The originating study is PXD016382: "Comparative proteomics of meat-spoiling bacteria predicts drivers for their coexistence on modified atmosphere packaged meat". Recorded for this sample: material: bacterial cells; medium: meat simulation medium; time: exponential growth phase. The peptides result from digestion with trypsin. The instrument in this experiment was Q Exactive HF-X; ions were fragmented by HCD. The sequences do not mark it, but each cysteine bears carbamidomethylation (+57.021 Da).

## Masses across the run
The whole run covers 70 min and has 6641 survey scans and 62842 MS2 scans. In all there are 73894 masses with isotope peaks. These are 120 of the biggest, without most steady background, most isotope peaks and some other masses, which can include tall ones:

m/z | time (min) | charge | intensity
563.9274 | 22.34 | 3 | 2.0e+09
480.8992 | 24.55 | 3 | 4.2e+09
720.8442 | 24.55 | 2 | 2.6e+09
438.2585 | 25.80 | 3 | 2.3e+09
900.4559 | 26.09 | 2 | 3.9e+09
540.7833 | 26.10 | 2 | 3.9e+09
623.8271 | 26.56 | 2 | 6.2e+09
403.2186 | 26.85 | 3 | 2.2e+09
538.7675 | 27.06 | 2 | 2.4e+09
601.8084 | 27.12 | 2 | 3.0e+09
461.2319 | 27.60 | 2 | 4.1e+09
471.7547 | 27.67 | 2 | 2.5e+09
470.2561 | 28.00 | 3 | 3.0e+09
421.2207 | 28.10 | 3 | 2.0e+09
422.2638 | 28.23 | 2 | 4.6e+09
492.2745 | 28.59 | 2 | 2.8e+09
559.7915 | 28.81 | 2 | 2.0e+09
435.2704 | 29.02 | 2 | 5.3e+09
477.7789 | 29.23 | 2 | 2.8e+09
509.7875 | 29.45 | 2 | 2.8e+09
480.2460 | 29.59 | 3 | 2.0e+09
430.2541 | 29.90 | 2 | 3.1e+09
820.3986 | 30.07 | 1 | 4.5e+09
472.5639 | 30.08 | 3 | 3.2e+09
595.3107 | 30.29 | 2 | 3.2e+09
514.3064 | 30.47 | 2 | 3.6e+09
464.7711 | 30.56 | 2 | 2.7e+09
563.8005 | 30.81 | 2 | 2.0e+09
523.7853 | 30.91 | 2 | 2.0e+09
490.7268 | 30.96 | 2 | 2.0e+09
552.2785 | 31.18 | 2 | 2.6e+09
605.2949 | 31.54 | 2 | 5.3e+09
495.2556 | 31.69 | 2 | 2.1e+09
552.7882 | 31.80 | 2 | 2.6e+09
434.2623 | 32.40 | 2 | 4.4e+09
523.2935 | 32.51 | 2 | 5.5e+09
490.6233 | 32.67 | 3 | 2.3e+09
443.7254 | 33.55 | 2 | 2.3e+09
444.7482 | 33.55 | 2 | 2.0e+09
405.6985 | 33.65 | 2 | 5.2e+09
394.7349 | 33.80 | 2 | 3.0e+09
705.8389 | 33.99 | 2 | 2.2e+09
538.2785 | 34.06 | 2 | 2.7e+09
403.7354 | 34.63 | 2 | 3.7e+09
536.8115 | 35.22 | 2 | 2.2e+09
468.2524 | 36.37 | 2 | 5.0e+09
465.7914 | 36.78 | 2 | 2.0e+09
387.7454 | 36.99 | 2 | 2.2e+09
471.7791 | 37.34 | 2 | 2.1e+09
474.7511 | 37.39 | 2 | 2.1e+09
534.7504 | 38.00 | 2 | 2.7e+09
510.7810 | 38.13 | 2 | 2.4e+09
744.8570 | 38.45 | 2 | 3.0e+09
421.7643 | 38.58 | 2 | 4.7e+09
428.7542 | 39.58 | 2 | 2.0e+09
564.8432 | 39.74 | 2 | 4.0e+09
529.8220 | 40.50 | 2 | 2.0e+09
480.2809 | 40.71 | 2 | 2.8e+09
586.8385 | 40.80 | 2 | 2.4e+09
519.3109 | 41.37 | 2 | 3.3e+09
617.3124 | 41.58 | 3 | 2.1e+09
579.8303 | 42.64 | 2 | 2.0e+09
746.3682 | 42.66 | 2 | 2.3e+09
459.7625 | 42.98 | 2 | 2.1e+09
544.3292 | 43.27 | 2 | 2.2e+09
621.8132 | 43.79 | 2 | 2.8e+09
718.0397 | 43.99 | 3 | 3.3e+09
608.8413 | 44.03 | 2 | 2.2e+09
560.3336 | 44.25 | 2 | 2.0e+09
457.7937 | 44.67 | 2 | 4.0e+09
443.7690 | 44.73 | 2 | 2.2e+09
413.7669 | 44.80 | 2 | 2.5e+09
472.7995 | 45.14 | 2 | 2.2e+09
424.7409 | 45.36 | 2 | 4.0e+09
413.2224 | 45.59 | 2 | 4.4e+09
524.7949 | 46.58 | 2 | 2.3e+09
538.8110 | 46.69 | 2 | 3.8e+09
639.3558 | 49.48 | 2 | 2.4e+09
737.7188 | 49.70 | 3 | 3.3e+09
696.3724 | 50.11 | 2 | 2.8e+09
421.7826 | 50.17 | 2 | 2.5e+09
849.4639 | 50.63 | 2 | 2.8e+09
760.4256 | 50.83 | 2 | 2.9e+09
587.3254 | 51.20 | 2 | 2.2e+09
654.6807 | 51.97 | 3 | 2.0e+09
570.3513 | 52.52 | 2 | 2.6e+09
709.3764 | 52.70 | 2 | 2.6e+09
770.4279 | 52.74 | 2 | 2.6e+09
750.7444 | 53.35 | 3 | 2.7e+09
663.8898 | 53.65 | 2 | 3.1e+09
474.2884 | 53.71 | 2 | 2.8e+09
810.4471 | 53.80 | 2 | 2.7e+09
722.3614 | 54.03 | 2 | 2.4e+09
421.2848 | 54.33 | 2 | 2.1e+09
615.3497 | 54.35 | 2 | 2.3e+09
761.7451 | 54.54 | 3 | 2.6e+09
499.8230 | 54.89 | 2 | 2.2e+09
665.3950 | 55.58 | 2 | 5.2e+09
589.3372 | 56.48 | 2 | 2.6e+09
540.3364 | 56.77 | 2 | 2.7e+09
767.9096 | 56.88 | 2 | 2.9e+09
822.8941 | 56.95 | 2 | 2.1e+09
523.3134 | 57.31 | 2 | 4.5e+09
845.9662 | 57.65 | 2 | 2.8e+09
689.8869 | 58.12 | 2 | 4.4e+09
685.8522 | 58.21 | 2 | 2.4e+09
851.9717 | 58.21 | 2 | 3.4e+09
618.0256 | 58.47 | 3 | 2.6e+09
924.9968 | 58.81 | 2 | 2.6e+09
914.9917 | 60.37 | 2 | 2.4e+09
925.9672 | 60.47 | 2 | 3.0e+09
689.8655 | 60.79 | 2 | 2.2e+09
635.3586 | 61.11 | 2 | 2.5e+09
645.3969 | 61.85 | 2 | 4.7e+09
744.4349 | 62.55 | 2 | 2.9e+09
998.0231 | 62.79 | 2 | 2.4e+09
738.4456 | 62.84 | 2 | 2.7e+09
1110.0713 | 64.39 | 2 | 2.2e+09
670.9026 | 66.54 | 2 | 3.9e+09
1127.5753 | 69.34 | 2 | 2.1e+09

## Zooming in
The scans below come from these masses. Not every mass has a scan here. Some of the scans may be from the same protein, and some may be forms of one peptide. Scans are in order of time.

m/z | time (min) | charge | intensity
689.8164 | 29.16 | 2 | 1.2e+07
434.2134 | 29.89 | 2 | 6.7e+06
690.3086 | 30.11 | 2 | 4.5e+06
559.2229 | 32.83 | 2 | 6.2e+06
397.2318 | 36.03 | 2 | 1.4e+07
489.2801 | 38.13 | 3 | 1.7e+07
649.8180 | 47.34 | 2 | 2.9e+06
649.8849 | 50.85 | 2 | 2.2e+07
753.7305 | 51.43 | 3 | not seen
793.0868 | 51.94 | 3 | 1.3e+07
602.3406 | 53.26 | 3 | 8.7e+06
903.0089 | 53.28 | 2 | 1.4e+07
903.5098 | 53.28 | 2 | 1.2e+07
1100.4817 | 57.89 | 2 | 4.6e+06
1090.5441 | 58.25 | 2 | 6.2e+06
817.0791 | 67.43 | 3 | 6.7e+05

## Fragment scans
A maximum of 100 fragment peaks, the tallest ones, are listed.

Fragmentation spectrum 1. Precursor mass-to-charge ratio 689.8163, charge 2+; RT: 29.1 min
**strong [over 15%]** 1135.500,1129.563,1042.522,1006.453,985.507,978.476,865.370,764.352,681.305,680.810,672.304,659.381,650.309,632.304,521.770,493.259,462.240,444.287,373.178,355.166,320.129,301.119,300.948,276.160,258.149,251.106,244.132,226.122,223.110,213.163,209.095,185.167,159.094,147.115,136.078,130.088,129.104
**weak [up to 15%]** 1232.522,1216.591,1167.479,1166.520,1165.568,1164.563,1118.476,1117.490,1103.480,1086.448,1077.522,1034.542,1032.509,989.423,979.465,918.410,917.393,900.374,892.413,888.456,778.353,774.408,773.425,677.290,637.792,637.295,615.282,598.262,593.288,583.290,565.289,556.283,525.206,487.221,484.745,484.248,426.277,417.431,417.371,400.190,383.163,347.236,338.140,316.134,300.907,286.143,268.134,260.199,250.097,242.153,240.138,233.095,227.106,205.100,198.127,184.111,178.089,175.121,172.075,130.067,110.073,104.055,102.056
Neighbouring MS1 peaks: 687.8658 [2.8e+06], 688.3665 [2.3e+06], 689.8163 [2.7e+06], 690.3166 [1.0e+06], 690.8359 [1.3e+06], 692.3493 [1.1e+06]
Best candidate: DKENQNGMWEK (0.99)
Source protein: Allantoinase (allB, A0AAW9JXF0)
Assignments:
y1-18: 129.104
y1: 147.115
p-17^2: 681.305
b2-18: 226.122
y8: 1006.453
y9: 1135.500
b2: 244.132
y3: 462.240
b3: 373.178
y2: 276.160
y10^2: 632.304
y1-17: 130.088
W immonium: 159.094
y5: 650.309
y6: 764.352
y2-18: 258.149
b3-18: 355.166
p-18^2: 680.810
internal-NG: 172.075
b5: 615.282
y9-17: 1118.476
b10: 1232.522
E immonium: 102.056
y7: 892.413
b8: 917.393
y4: 593.288
b8-17: 900.374
b9: 1103.480
b2-17: 227.106
b4: 487.221
y8-17: 989.423
y9-18: 1117.490
b5-17: 598.262
b9-17: 1086.448
M immonium: 104.055
internal-WE: 316.134

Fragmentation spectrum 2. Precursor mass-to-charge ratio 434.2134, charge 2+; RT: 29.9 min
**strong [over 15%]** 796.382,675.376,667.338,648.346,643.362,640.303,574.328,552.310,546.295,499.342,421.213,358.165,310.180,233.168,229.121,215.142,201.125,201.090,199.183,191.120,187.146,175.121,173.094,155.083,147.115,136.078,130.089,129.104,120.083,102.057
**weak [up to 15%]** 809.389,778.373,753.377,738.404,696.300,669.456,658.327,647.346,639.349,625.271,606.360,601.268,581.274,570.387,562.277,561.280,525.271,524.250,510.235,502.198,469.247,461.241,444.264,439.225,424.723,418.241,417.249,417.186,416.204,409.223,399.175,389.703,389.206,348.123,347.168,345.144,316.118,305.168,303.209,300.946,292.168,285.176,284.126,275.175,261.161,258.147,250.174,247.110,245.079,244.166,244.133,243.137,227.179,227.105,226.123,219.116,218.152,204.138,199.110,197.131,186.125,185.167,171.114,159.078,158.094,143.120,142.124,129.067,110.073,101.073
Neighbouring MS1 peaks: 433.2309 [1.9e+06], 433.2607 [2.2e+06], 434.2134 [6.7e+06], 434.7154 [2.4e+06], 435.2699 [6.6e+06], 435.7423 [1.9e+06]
Best candidate: AEDLEYK (0.99)
Source protein: Allantoinase (allB, A0AAW9JXF0)
Assignments:
a2: 173.094
y1-18: 129.104
y5: 667.338
y2: 310.180
Y immonium: 136.078
b2: 201.090
y1: 147.115
E immonium: 102.057
internal-EDL: 358.165
y1-17: 130.089
y6: 796.382
y4: 552.310
y3-18: 421.213
y3: 439.225
y6-18: 778.373
y2-18: 292.168
b3: 316.118

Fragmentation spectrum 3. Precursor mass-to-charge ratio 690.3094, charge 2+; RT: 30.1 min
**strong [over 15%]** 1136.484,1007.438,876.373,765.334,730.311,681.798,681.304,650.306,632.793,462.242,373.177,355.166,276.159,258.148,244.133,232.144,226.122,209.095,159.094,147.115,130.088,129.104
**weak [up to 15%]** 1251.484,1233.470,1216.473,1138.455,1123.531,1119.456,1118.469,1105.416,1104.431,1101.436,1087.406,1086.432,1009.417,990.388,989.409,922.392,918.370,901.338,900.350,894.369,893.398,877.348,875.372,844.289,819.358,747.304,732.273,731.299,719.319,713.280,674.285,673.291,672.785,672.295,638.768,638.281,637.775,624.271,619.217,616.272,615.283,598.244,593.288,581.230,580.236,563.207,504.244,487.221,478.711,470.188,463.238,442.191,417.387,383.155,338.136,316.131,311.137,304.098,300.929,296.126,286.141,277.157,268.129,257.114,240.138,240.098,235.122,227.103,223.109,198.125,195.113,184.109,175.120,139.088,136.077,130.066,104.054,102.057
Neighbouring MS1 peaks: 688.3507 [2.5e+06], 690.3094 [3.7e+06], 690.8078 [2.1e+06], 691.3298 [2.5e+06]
Relative to scan 1, this peptide measures about 0.99 Da heavier. The peaks in common include that scan's b3, b4, b5, y1, y2, y3, y4 and y5. Shifted by that mass: that scan's b8 to 918.370, y6 to 765.334, y7 to 893.398, y8 to 1007.438, y9 to 1136.484.
Best candidate: DKENQN[+0.9840]GMWEK (0.99)
Source protein: Allantoinase (allB, A0AAW9JXF0)
Assignments:
y1-18: 129.104
y6: 765.334
y5: 650.306
b2-18: 226.122
y1: 147.115
y9: 1136.484
y8: 1007.438
p-17^2: 681.798
b2: 244.133
b3: 373.177
y2-18: 258.148
y2: 276.159
W immonium: 159.094
b3-18: 355.166
y1-17: 130.088
y3: 462.242
y10^2: 632.793
p-18^2: 681.304
b6: 730.311
y7-17: 876.373
b5: 615.283
b8: 918.370
y9-18: 1118.469
y9-17: 1119.456
b4: 487.221
y7: 893.398
y4: 593.288
E immonium: 102.057
internal-WE: 316.131
b2-17: 227.103
b10-17: 1216.473
b6-17: 713.280
internal-N[+0.9840]GM: 304.098
M immonium: 104.054

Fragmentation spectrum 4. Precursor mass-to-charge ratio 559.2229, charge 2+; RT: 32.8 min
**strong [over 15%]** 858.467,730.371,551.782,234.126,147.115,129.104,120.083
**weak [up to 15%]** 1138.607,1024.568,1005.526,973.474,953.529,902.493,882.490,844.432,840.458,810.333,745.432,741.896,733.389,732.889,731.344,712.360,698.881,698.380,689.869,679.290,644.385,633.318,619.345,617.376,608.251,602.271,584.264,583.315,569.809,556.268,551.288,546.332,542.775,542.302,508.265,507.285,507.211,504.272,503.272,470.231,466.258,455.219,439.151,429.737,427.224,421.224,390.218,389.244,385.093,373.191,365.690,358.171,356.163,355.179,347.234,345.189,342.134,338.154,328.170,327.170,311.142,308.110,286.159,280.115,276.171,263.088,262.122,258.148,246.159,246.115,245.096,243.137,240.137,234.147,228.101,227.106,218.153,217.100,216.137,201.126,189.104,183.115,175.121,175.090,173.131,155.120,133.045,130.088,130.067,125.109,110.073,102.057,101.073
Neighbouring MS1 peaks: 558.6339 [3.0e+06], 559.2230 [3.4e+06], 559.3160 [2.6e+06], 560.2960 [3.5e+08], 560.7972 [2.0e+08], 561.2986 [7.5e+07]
Best candidate: CFMATCGDR (0.90)
Source protein: Allantoinase (allB, A0AAW9JXF0)
Assignments:
F immonium: 120.083
a2: 280.115
y7: 810.333
y1: 175.121
y6: 679.290
b2: 308.110
y5: 608.251
a1: 133.045
b3: 439.151

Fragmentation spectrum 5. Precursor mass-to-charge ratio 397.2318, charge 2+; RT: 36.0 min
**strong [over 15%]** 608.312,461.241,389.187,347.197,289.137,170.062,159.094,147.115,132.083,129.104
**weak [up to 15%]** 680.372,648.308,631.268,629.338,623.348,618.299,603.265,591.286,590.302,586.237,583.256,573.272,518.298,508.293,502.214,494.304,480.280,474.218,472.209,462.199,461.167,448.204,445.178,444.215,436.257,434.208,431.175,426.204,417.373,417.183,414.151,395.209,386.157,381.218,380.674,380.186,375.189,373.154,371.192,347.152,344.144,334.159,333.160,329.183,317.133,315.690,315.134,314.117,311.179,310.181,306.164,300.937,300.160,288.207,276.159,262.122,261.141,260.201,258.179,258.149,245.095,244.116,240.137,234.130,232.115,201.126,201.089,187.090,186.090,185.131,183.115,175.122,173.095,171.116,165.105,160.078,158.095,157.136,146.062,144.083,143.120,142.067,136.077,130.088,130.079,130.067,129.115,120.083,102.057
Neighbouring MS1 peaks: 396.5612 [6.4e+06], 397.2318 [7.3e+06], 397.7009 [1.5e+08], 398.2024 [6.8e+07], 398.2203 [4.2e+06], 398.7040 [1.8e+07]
Best candidate: LGELAYK (0.90)
Source protein: Allantoinase (allB, A0AAW9JXF0)
Assignments:
y1-18: 129.104
y1: 147.115
y1-17: 130.088
y6: 680.372
E immonium: 102.057
y2: 310.181
b2: 171.116
y3: 381.218
Y immonium: 136.077
y4: 494.304
y5: 623.348
b3: 300.160
b6-18: 629.338
a2: 143.120

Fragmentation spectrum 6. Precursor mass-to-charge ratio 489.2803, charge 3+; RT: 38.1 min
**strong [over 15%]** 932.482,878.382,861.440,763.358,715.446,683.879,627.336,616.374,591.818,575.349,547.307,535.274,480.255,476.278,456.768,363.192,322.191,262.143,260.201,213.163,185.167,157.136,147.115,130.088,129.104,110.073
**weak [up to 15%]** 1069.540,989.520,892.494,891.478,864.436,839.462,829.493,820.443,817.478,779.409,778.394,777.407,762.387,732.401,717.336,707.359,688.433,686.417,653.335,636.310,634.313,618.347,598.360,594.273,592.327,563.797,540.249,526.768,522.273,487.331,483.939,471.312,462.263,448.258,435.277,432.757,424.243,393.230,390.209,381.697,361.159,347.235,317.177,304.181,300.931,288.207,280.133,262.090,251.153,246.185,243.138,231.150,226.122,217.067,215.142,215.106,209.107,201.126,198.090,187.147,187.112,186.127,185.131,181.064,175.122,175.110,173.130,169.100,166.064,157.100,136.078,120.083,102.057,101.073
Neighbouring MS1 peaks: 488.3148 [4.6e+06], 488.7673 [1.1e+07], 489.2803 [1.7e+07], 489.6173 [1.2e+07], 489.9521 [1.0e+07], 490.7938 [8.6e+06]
Best candidate: VLAIHAENAAITDK (0.99)
Source protein: Allantoinase (allB, A0AAW9JXF0)
Assignments:
y10^2: 535.274
a2: 185.167
y1: 147.115
y1-18: 129.104
H immonium: 110.073
y1-17: 130.088
y9: 932.482
y12^2: 627.336
y3: 363.192
internal-AIH: 322.191
b2: 213.163
y2: 262.143
y13^2: 683.879
y8: 861.440
internal-LA-28: 157.136
y11^2: 591.818
y4: 476.278
internal-HA: 209.107
y10: 1069.540
internal-IH: 251.153
internal-LA: 185.131
internal-AIHA: 393.230
y7: 732.401
internal-IT: 215.142
internal-IT-28: 187.147
E immonium: 102.057
internal-LAIH: 435.277

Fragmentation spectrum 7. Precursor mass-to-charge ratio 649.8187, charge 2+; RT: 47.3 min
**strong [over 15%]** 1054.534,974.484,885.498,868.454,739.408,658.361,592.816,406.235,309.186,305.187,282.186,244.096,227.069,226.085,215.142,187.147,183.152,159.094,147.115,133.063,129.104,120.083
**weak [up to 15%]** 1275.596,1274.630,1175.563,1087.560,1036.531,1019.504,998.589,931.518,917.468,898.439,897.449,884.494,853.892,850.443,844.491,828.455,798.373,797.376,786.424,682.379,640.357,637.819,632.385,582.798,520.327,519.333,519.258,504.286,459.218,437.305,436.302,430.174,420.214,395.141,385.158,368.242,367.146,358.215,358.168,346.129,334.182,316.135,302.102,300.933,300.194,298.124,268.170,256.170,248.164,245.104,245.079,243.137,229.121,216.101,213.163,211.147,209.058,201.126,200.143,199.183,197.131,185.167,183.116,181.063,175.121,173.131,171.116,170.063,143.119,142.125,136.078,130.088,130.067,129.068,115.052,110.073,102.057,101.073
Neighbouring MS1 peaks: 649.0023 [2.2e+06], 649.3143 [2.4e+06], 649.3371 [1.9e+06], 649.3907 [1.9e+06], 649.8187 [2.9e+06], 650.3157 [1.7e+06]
Best candidate: DQWEGYLTGTK as its M+1 isotope (0.99)
Source protein: Allantoinase (allB, A0AAW9JXF0)
Assignments:
b2: 244.096
y7: 739.408
y9: 1054.534
y8: 868.454
W immonium: 159.094
b2-17: 227.069
y4: 406.235
b2-18: 226.085
y1: 147.115
y1-18: 129.104
y3: 305.187
y2: 248.164
a2: 216.101
Y immonium: 136.078
y8-18: 850.443
E immonium: 102.057
y1-17: 130.088
b3: 430.174
y9-17^2: 519.258
Q immonium: 101.073
y10-18^2: 582.798
y9-18: 1036.531
internal-GYL: 334.182

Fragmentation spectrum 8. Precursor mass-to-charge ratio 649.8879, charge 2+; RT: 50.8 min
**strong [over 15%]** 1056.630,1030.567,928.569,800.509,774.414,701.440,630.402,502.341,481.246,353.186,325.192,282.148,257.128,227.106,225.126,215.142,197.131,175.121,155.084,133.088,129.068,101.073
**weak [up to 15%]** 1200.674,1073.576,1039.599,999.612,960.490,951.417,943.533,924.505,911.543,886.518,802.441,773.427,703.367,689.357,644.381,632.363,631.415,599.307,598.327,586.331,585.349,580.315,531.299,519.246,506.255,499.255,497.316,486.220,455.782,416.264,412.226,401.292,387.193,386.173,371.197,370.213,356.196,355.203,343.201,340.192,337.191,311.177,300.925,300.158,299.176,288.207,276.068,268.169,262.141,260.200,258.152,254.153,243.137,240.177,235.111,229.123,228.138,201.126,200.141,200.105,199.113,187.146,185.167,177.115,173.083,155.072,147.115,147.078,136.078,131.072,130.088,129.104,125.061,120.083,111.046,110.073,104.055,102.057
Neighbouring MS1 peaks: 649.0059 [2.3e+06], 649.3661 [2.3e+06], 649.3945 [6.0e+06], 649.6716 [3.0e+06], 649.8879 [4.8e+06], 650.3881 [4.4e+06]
Best candidate: EIGAQVAQTILR (0.90)
Source protein: Allantoinase (allB, A0AAW9JXF0)
Assignments:
y6: 701.440
a2: 215.142
y7: 800.509
y10: 1056.630
y8: 928.569
b3-18: 282.148
y5: 630.402
b4-18: 353.186
internal-GAQ: 257.128
Q immonium: 101.073
y1: 175.121
b2-18: 225.126
y4: 502.341
internal-GA: 129.068
b5-18: 481.246
b2: 243.137
b3: 300.158
internal-IGAQ: 370.213
y8-17: 911.543
y2: 288.207
y8-18^2: 455.782
internal-AQ: 200.105
y9: 999.612
b6-18: 580.315
y3: 401.292
a1: 102.057
b4: 371.197
internal-GAQV: 356.196
b5: 499.255
internal-QV-28: 200.141
internal-QV: 228.138
internal-AQV: 299.176
y10-17: 1039.599
a4: 343.201
b6: 598.327

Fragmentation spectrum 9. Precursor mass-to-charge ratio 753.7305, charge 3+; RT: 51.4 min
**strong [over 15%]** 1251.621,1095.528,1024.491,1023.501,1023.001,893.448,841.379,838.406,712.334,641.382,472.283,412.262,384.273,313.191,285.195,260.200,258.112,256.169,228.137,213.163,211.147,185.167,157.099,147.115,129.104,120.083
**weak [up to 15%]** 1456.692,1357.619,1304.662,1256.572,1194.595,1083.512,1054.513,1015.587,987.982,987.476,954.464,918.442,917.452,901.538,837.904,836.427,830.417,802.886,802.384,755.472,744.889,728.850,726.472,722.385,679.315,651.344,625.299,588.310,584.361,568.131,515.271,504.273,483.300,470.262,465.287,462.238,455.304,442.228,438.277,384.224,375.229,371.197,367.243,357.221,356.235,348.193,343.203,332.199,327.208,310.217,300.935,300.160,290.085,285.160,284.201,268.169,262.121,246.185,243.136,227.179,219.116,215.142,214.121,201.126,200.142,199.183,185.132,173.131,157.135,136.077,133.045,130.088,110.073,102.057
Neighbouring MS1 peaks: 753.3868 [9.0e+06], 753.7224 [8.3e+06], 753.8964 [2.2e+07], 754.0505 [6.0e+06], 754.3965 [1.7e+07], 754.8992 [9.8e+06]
Best candidate: VLAGEIAFVTSDHSPCTPDLK as its M+2 isotope (0.90)
Source protein: Allantoinase (allB, A0AAW9JXF0)
Assignments:
a2: 185.167
b2: 213.163
b17^2: 893.448
y19^2+i: 1023.501
F immonium: 120.083
y1-18: 129.104
y2: 260.200
y1: 147.115
y4: 472.283
y19^2: 1023.001
y15^2+i: 838.406
internal-AGE: 258.112
y7: 830.417
internal-LAGE: 371.197
y18^2+i: 987.982
y12: 1357.619
y15^2: 837.904
y14^2+i: 802.886
y18^2: 987.476
y1-17: 130.088
y3: 375.229
y8: 917.452
b3: 284.201
y14^2: 802.384
E immonium: 102.057
internal-GEI: 300.160
y9: 1054.513
b5: 470.262
H immonium: 110.073
y12^2: 679.315
y13: 1456.692
C(cam) immonium: 133.045
internal-IAF: 332.199
y13^2: 728.850
y11: 1256.572
y3-18: 357.221

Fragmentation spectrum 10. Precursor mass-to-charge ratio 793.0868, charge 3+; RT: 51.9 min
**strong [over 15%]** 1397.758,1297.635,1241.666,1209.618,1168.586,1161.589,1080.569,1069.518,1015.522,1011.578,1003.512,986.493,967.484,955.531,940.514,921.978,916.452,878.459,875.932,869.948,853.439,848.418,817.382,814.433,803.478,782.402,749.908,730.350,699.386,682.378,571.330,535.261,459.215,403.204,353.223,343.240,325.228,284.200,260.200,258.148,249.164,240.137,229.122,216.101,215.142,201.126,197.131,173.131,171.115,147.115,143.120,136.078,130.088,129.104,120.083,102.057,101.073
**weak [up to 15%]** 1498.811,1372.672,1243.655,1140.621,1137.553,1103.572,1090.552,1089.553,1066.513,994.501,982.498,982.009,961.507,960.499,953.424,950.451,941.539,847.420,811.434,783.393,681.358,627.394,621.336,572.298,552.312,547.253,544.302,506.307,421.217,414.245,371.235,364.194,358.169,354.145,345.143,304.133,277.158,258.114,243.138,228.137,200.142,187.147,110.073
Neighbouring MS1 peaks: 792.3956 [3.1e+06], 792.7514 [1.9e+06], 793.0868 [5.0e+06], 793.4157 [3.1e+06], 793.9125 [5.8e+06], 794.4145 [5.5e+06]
Best candidate: GISIYSQETGVTEAHPGEFILK as its M+1 isotope (0.99)
Source protein: Allantoinase (allB, A0AAW9JXF0)
Assignments:
a2: 143.120
Y immonium: 136.078
b3: 258.148
y7: 803.478
b2: 171.115
y17^2: 921.978
b3-18: 240.137
y18^2: 1003.512
internal-IS-28: 173.131
b4-18: 353.223
y1: 147.115
y11: 1241.666
y1-18: 129.104
internal-IS: 201.126
E immonium: 102.057
y2: 260.200
y14^2: 749.908
y15^2: 814.433
F immonium: 120.083
internal-SQ: 216.101
y13: 1397.758
y16-17^2: 869.948
y1-17: 130.088
y13^2: 699.386
Q immonium: 101.073
internal-IY-28: 249.164
y16^2: 878.459
a4: 343.240
y9: 1011.578
y3^2: 187.147
y18-18^2: 994.501
b6: 621.336
H immonium: 110.073
y14: 1498.811
y10: 1140.621
internal-IY: 277.158
b4: 371.235
y20^2: 1103.572
internal-SQE: 345.143
internal-QE: 258.114
internal-SIY: 364.194

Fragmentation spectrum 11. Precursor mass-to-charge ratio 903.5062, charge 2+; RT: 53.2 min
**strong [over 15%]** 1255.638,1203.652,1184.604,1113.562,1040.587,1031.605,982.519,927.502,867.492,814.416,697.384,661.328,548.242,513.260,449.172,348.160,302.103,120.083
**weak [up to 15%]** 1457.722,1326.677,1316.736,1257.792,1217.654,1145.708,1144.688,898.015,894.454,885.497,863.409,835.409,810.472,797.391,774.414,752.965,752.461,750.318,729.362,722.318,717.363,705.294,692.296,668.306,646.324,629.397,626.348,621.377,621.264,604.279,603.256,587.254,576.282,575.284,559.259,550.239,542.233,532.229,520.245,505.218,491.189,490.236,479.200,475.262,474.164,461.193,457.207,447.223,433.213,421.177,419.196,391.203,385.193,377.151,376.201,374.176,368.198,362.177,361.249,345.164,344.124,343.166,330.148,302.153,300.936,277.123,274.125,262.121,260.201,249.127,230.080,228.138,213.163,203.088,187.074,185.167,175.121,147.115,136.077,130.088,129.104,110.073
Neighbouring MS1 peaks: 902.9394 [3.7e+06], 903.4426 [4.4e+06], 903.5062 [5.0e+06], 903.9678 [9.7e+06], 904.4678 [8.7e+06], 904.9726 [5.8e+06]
Best candidate: DADFVLIKPNAPYTLK as its M+1 isotope (0.99)
Source protein: Allantoinase (allB, A0AAW9JXF0)
Assignments:
b5: 548.242
b3: 302.103
b4: 449.172
F immonium: 120.083
b6: 661.328
y9: 1031.605
y1-18: 129.104
y10: 1144.688
y1: 147.115
a4: 421.177
b7: 774.414
y3: 361.249
y2: 260.201
Y immonium: 136.077
y8-18: 885.497
b2: 187.074
a5: 520.245
internal-DFV: 362.177
y1-17: 130.088
y13^2+i: 752.965
internal-ADFV: 433.213
y13^2: 752.461
internal-DFVL: 475.262

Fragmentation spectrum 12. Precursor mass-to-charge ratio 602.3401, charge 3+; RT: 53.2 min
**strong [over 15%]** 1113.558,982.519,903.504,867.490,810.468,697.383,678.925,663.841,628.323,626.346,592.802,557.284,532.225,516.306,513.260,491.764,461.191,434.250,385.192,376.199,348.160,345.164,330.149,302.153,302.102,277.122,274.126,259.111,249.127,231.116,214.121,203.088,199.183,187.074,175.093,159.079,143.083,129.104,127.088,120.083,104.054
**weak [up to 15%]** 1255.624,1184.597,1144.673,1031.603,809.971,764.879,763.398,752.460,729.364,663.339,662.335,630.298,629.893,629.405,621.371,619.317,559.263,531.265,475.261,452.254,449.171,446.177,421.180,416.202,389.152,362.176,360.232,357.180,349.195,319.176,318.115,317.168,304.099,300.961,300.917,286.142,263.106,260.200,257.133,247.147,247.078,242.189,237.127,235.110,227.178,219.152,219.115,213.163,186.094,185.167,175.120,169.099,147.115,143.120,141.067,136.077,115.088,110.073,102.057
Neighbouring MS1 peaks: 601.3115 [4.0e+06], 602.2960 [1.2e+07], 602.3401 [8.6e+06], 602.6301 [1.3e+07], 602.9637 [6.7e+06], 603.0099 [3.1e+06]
Best candidate: DADFVLIKPNAPYTLK (0.99)
Source protein: Allantoinase (allB, A0AAW9JXF0)
Assignments:
y8: 903.504
y1-18: 129.104
F immonium: 120.083
a2: 159.079
b3: 302.102
b2: 187.074
y9^2: 516.306
y12^2: 678.925
internal-DFV: 362.176
Y immonium: 136.077
y9: 1031.603
y1: 147.115
y5: 621.371
b4: 449.171
y2-18: 242.189
internal-FVL: 360.232
internal-DFVL: 475.261
y13^2: 752.460
a4: 421.180
y2: 260.200
y14^2: 809.971
y8^2: 452.254

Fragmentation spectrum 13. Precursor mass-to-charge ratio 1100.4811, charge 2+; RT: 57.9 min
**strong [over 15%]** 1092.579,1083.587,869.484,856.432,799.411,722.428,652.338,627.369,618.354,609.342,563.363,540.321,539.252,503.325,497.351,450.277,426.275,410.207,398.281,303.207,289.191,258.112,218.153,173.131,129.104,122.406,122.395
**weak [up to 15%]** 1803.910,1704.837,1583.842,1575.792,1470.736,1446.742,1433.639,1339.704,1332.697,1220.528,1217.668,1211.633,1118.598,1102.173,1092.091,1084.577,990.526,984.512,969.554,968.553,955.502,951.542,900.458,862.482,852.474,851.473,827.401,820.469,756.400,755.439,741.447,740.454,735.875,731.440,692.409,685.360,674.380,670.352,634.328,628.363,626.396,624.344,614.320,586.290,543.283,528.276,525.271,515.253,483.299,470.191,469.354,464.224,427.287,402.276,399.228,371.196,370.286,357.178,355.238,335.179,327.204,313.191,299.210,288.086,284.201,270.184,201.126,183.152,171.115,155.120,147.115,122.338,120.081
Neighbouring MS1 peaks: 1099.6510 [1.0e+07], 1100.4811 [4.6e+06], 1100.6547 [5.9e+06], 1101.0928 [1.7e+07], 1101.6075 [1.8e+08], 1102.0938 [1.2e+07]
Best candidate: SIDGDFMNVDDYSLYEGMK as its M+1 isotope (0.90)
Source protein: Allantoinase (allB, A0AAW9JXF0)
Assignments:
y1-18: 129.104
a2: 173.131
y1: 147.115
y10: 1220.528
y3: 335.179
b2: 201.126
y12: 1433.639
F immonium: 120.081
y4: 464.224
b5-18: 470.191
y7: 827.401

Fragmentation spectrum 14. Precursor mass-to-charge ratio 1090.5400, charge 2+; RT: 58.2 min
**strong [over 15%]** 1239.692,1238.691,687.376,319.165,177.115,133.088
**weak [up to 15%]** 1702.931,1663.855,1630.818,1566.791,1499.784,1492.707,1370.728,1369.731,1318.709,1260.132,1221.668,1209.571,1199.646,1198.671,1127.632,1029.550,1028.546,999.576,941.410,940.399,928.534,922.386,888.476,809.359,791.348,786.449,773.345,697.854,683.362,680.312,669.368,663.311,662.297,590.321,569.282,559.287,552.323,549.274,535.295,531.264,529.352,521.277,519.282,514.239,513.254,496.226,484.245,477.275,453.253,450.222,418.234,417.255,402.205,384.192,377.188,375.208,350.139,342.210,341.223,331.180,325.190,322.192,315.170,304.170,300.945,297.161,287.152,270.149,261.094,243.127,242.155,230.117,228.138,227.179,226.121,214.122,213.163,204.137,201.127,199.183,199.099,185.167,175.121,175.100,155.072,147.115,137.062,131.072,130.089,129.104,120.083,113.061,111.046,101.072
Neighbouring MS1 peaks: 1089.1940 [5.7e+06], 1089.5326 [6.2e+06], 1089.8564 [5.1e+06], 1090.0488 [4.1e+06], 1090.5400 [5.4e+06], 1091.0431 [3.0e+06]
Best candidate: GGVTSFMEMPLN[+0.9840]QVPATVDGK as its M+1 isotope (0.65) or GGVTSFMEMPLNQ[+0.9840]VPATVDGK as its M+1 isotope (0.25)
Source protein: Allantoinase (allB, A0AAW9JXF0)
Assignments for the first candidate:
y7: 687.376
y3: 319.165
y2: 204.137
y5: 519.282
internal-PATVD: 484.245
y4: 418.234
y8: 786.449
b6-18: 531.264
y7-18: 669.368
F immonium: 120.083
b4: 315.170
b8: 809.359
b8-18: 791.348
y1-18: 129.104
y1: 147.115
b9+i: 941.410
internal-QVP: 325.190
b6: 549.274
Q immonium: 101.072
b3: 214.122
b7: 680.312
b9-18: 922.386
b5-18: 384.192
b9: 940.399
y12-18: 1221.668
b5: 402.205
y6: 590.321
internal-PAT: 270.149
a6: 521.277
b4-18: 297.161
y1-17: 130.089
b14: 1492.707

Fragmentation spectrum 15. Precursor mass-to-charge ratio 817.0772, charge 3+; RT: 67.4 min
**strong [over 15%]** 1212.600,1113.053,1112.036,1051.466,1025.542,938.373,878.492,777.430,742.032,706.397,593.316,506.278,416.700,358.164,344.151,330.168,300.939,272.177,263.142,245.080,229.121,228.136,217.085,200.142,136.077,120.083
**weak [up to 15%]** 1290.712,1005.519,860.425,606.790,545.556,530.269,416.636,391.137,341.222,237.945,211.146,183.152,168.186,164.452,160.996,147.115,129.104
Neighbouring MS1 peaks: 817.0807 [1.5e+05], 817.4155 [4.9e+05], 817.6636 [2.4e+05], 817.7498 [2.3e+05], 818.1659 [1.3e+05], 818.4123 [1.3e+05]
Best candidate: no confident match

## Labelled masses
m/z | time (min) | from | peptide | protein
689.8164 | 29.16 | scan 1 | DKENQNGMWEK | allB
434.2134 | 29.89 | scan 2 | AEDLEYK | allB
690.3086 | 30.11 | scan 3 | DKENQN[+0.9840]GMWEK | allB
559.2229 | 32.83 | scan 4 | CFMATCGDR | allB
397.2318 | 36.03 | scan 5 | LGELAYK | allB
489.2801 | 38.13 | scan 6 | VLAIHAENAAITDK | allB
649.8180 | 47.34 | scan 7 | DQWEGYLTGTK as its M+1 isotope | allB
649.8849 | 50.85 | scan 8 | EIGAQVAQTILR | allB
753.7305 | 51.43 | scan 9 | VLAGEIAFVTSDHSPCTPDLK as its M+2 isotope | allB
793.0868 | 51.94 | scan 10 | GISIYSQETGVTEAHPGEFILK as its M+1 isotope | allB
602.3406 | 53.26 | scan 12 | DADFVLIKPNAPYTLK | allB
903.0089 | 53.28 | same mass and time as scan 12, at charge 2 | DADFVLIKPNAPYTLK | allB
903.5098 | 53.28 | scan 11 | DADFVLIKPNAPYTLK as its M+1 isotope | allB
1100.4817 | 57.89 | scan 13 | SIDGDFMNVDDYSLYEGMK as its M+1 isotope | allB
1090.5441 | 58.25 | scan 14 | GGVTSFMEMPLN[+0.9840]QVPATVDGK as its M+1 isotope (uncertain) | allB
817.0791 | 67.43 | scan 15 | unknown | -

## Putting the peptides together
- Scans 1, 2, 3, 4, 5, 6, 7, 8, 9, 10, 11, 12, 13 and 14: 12 peptides of Allantoinase (allB, A0AAW9JXF0). These scans cover residues 71-81, 86-106, 151-178, 186-206, 297-328, 390-412 and 422-455 of its 455 residues.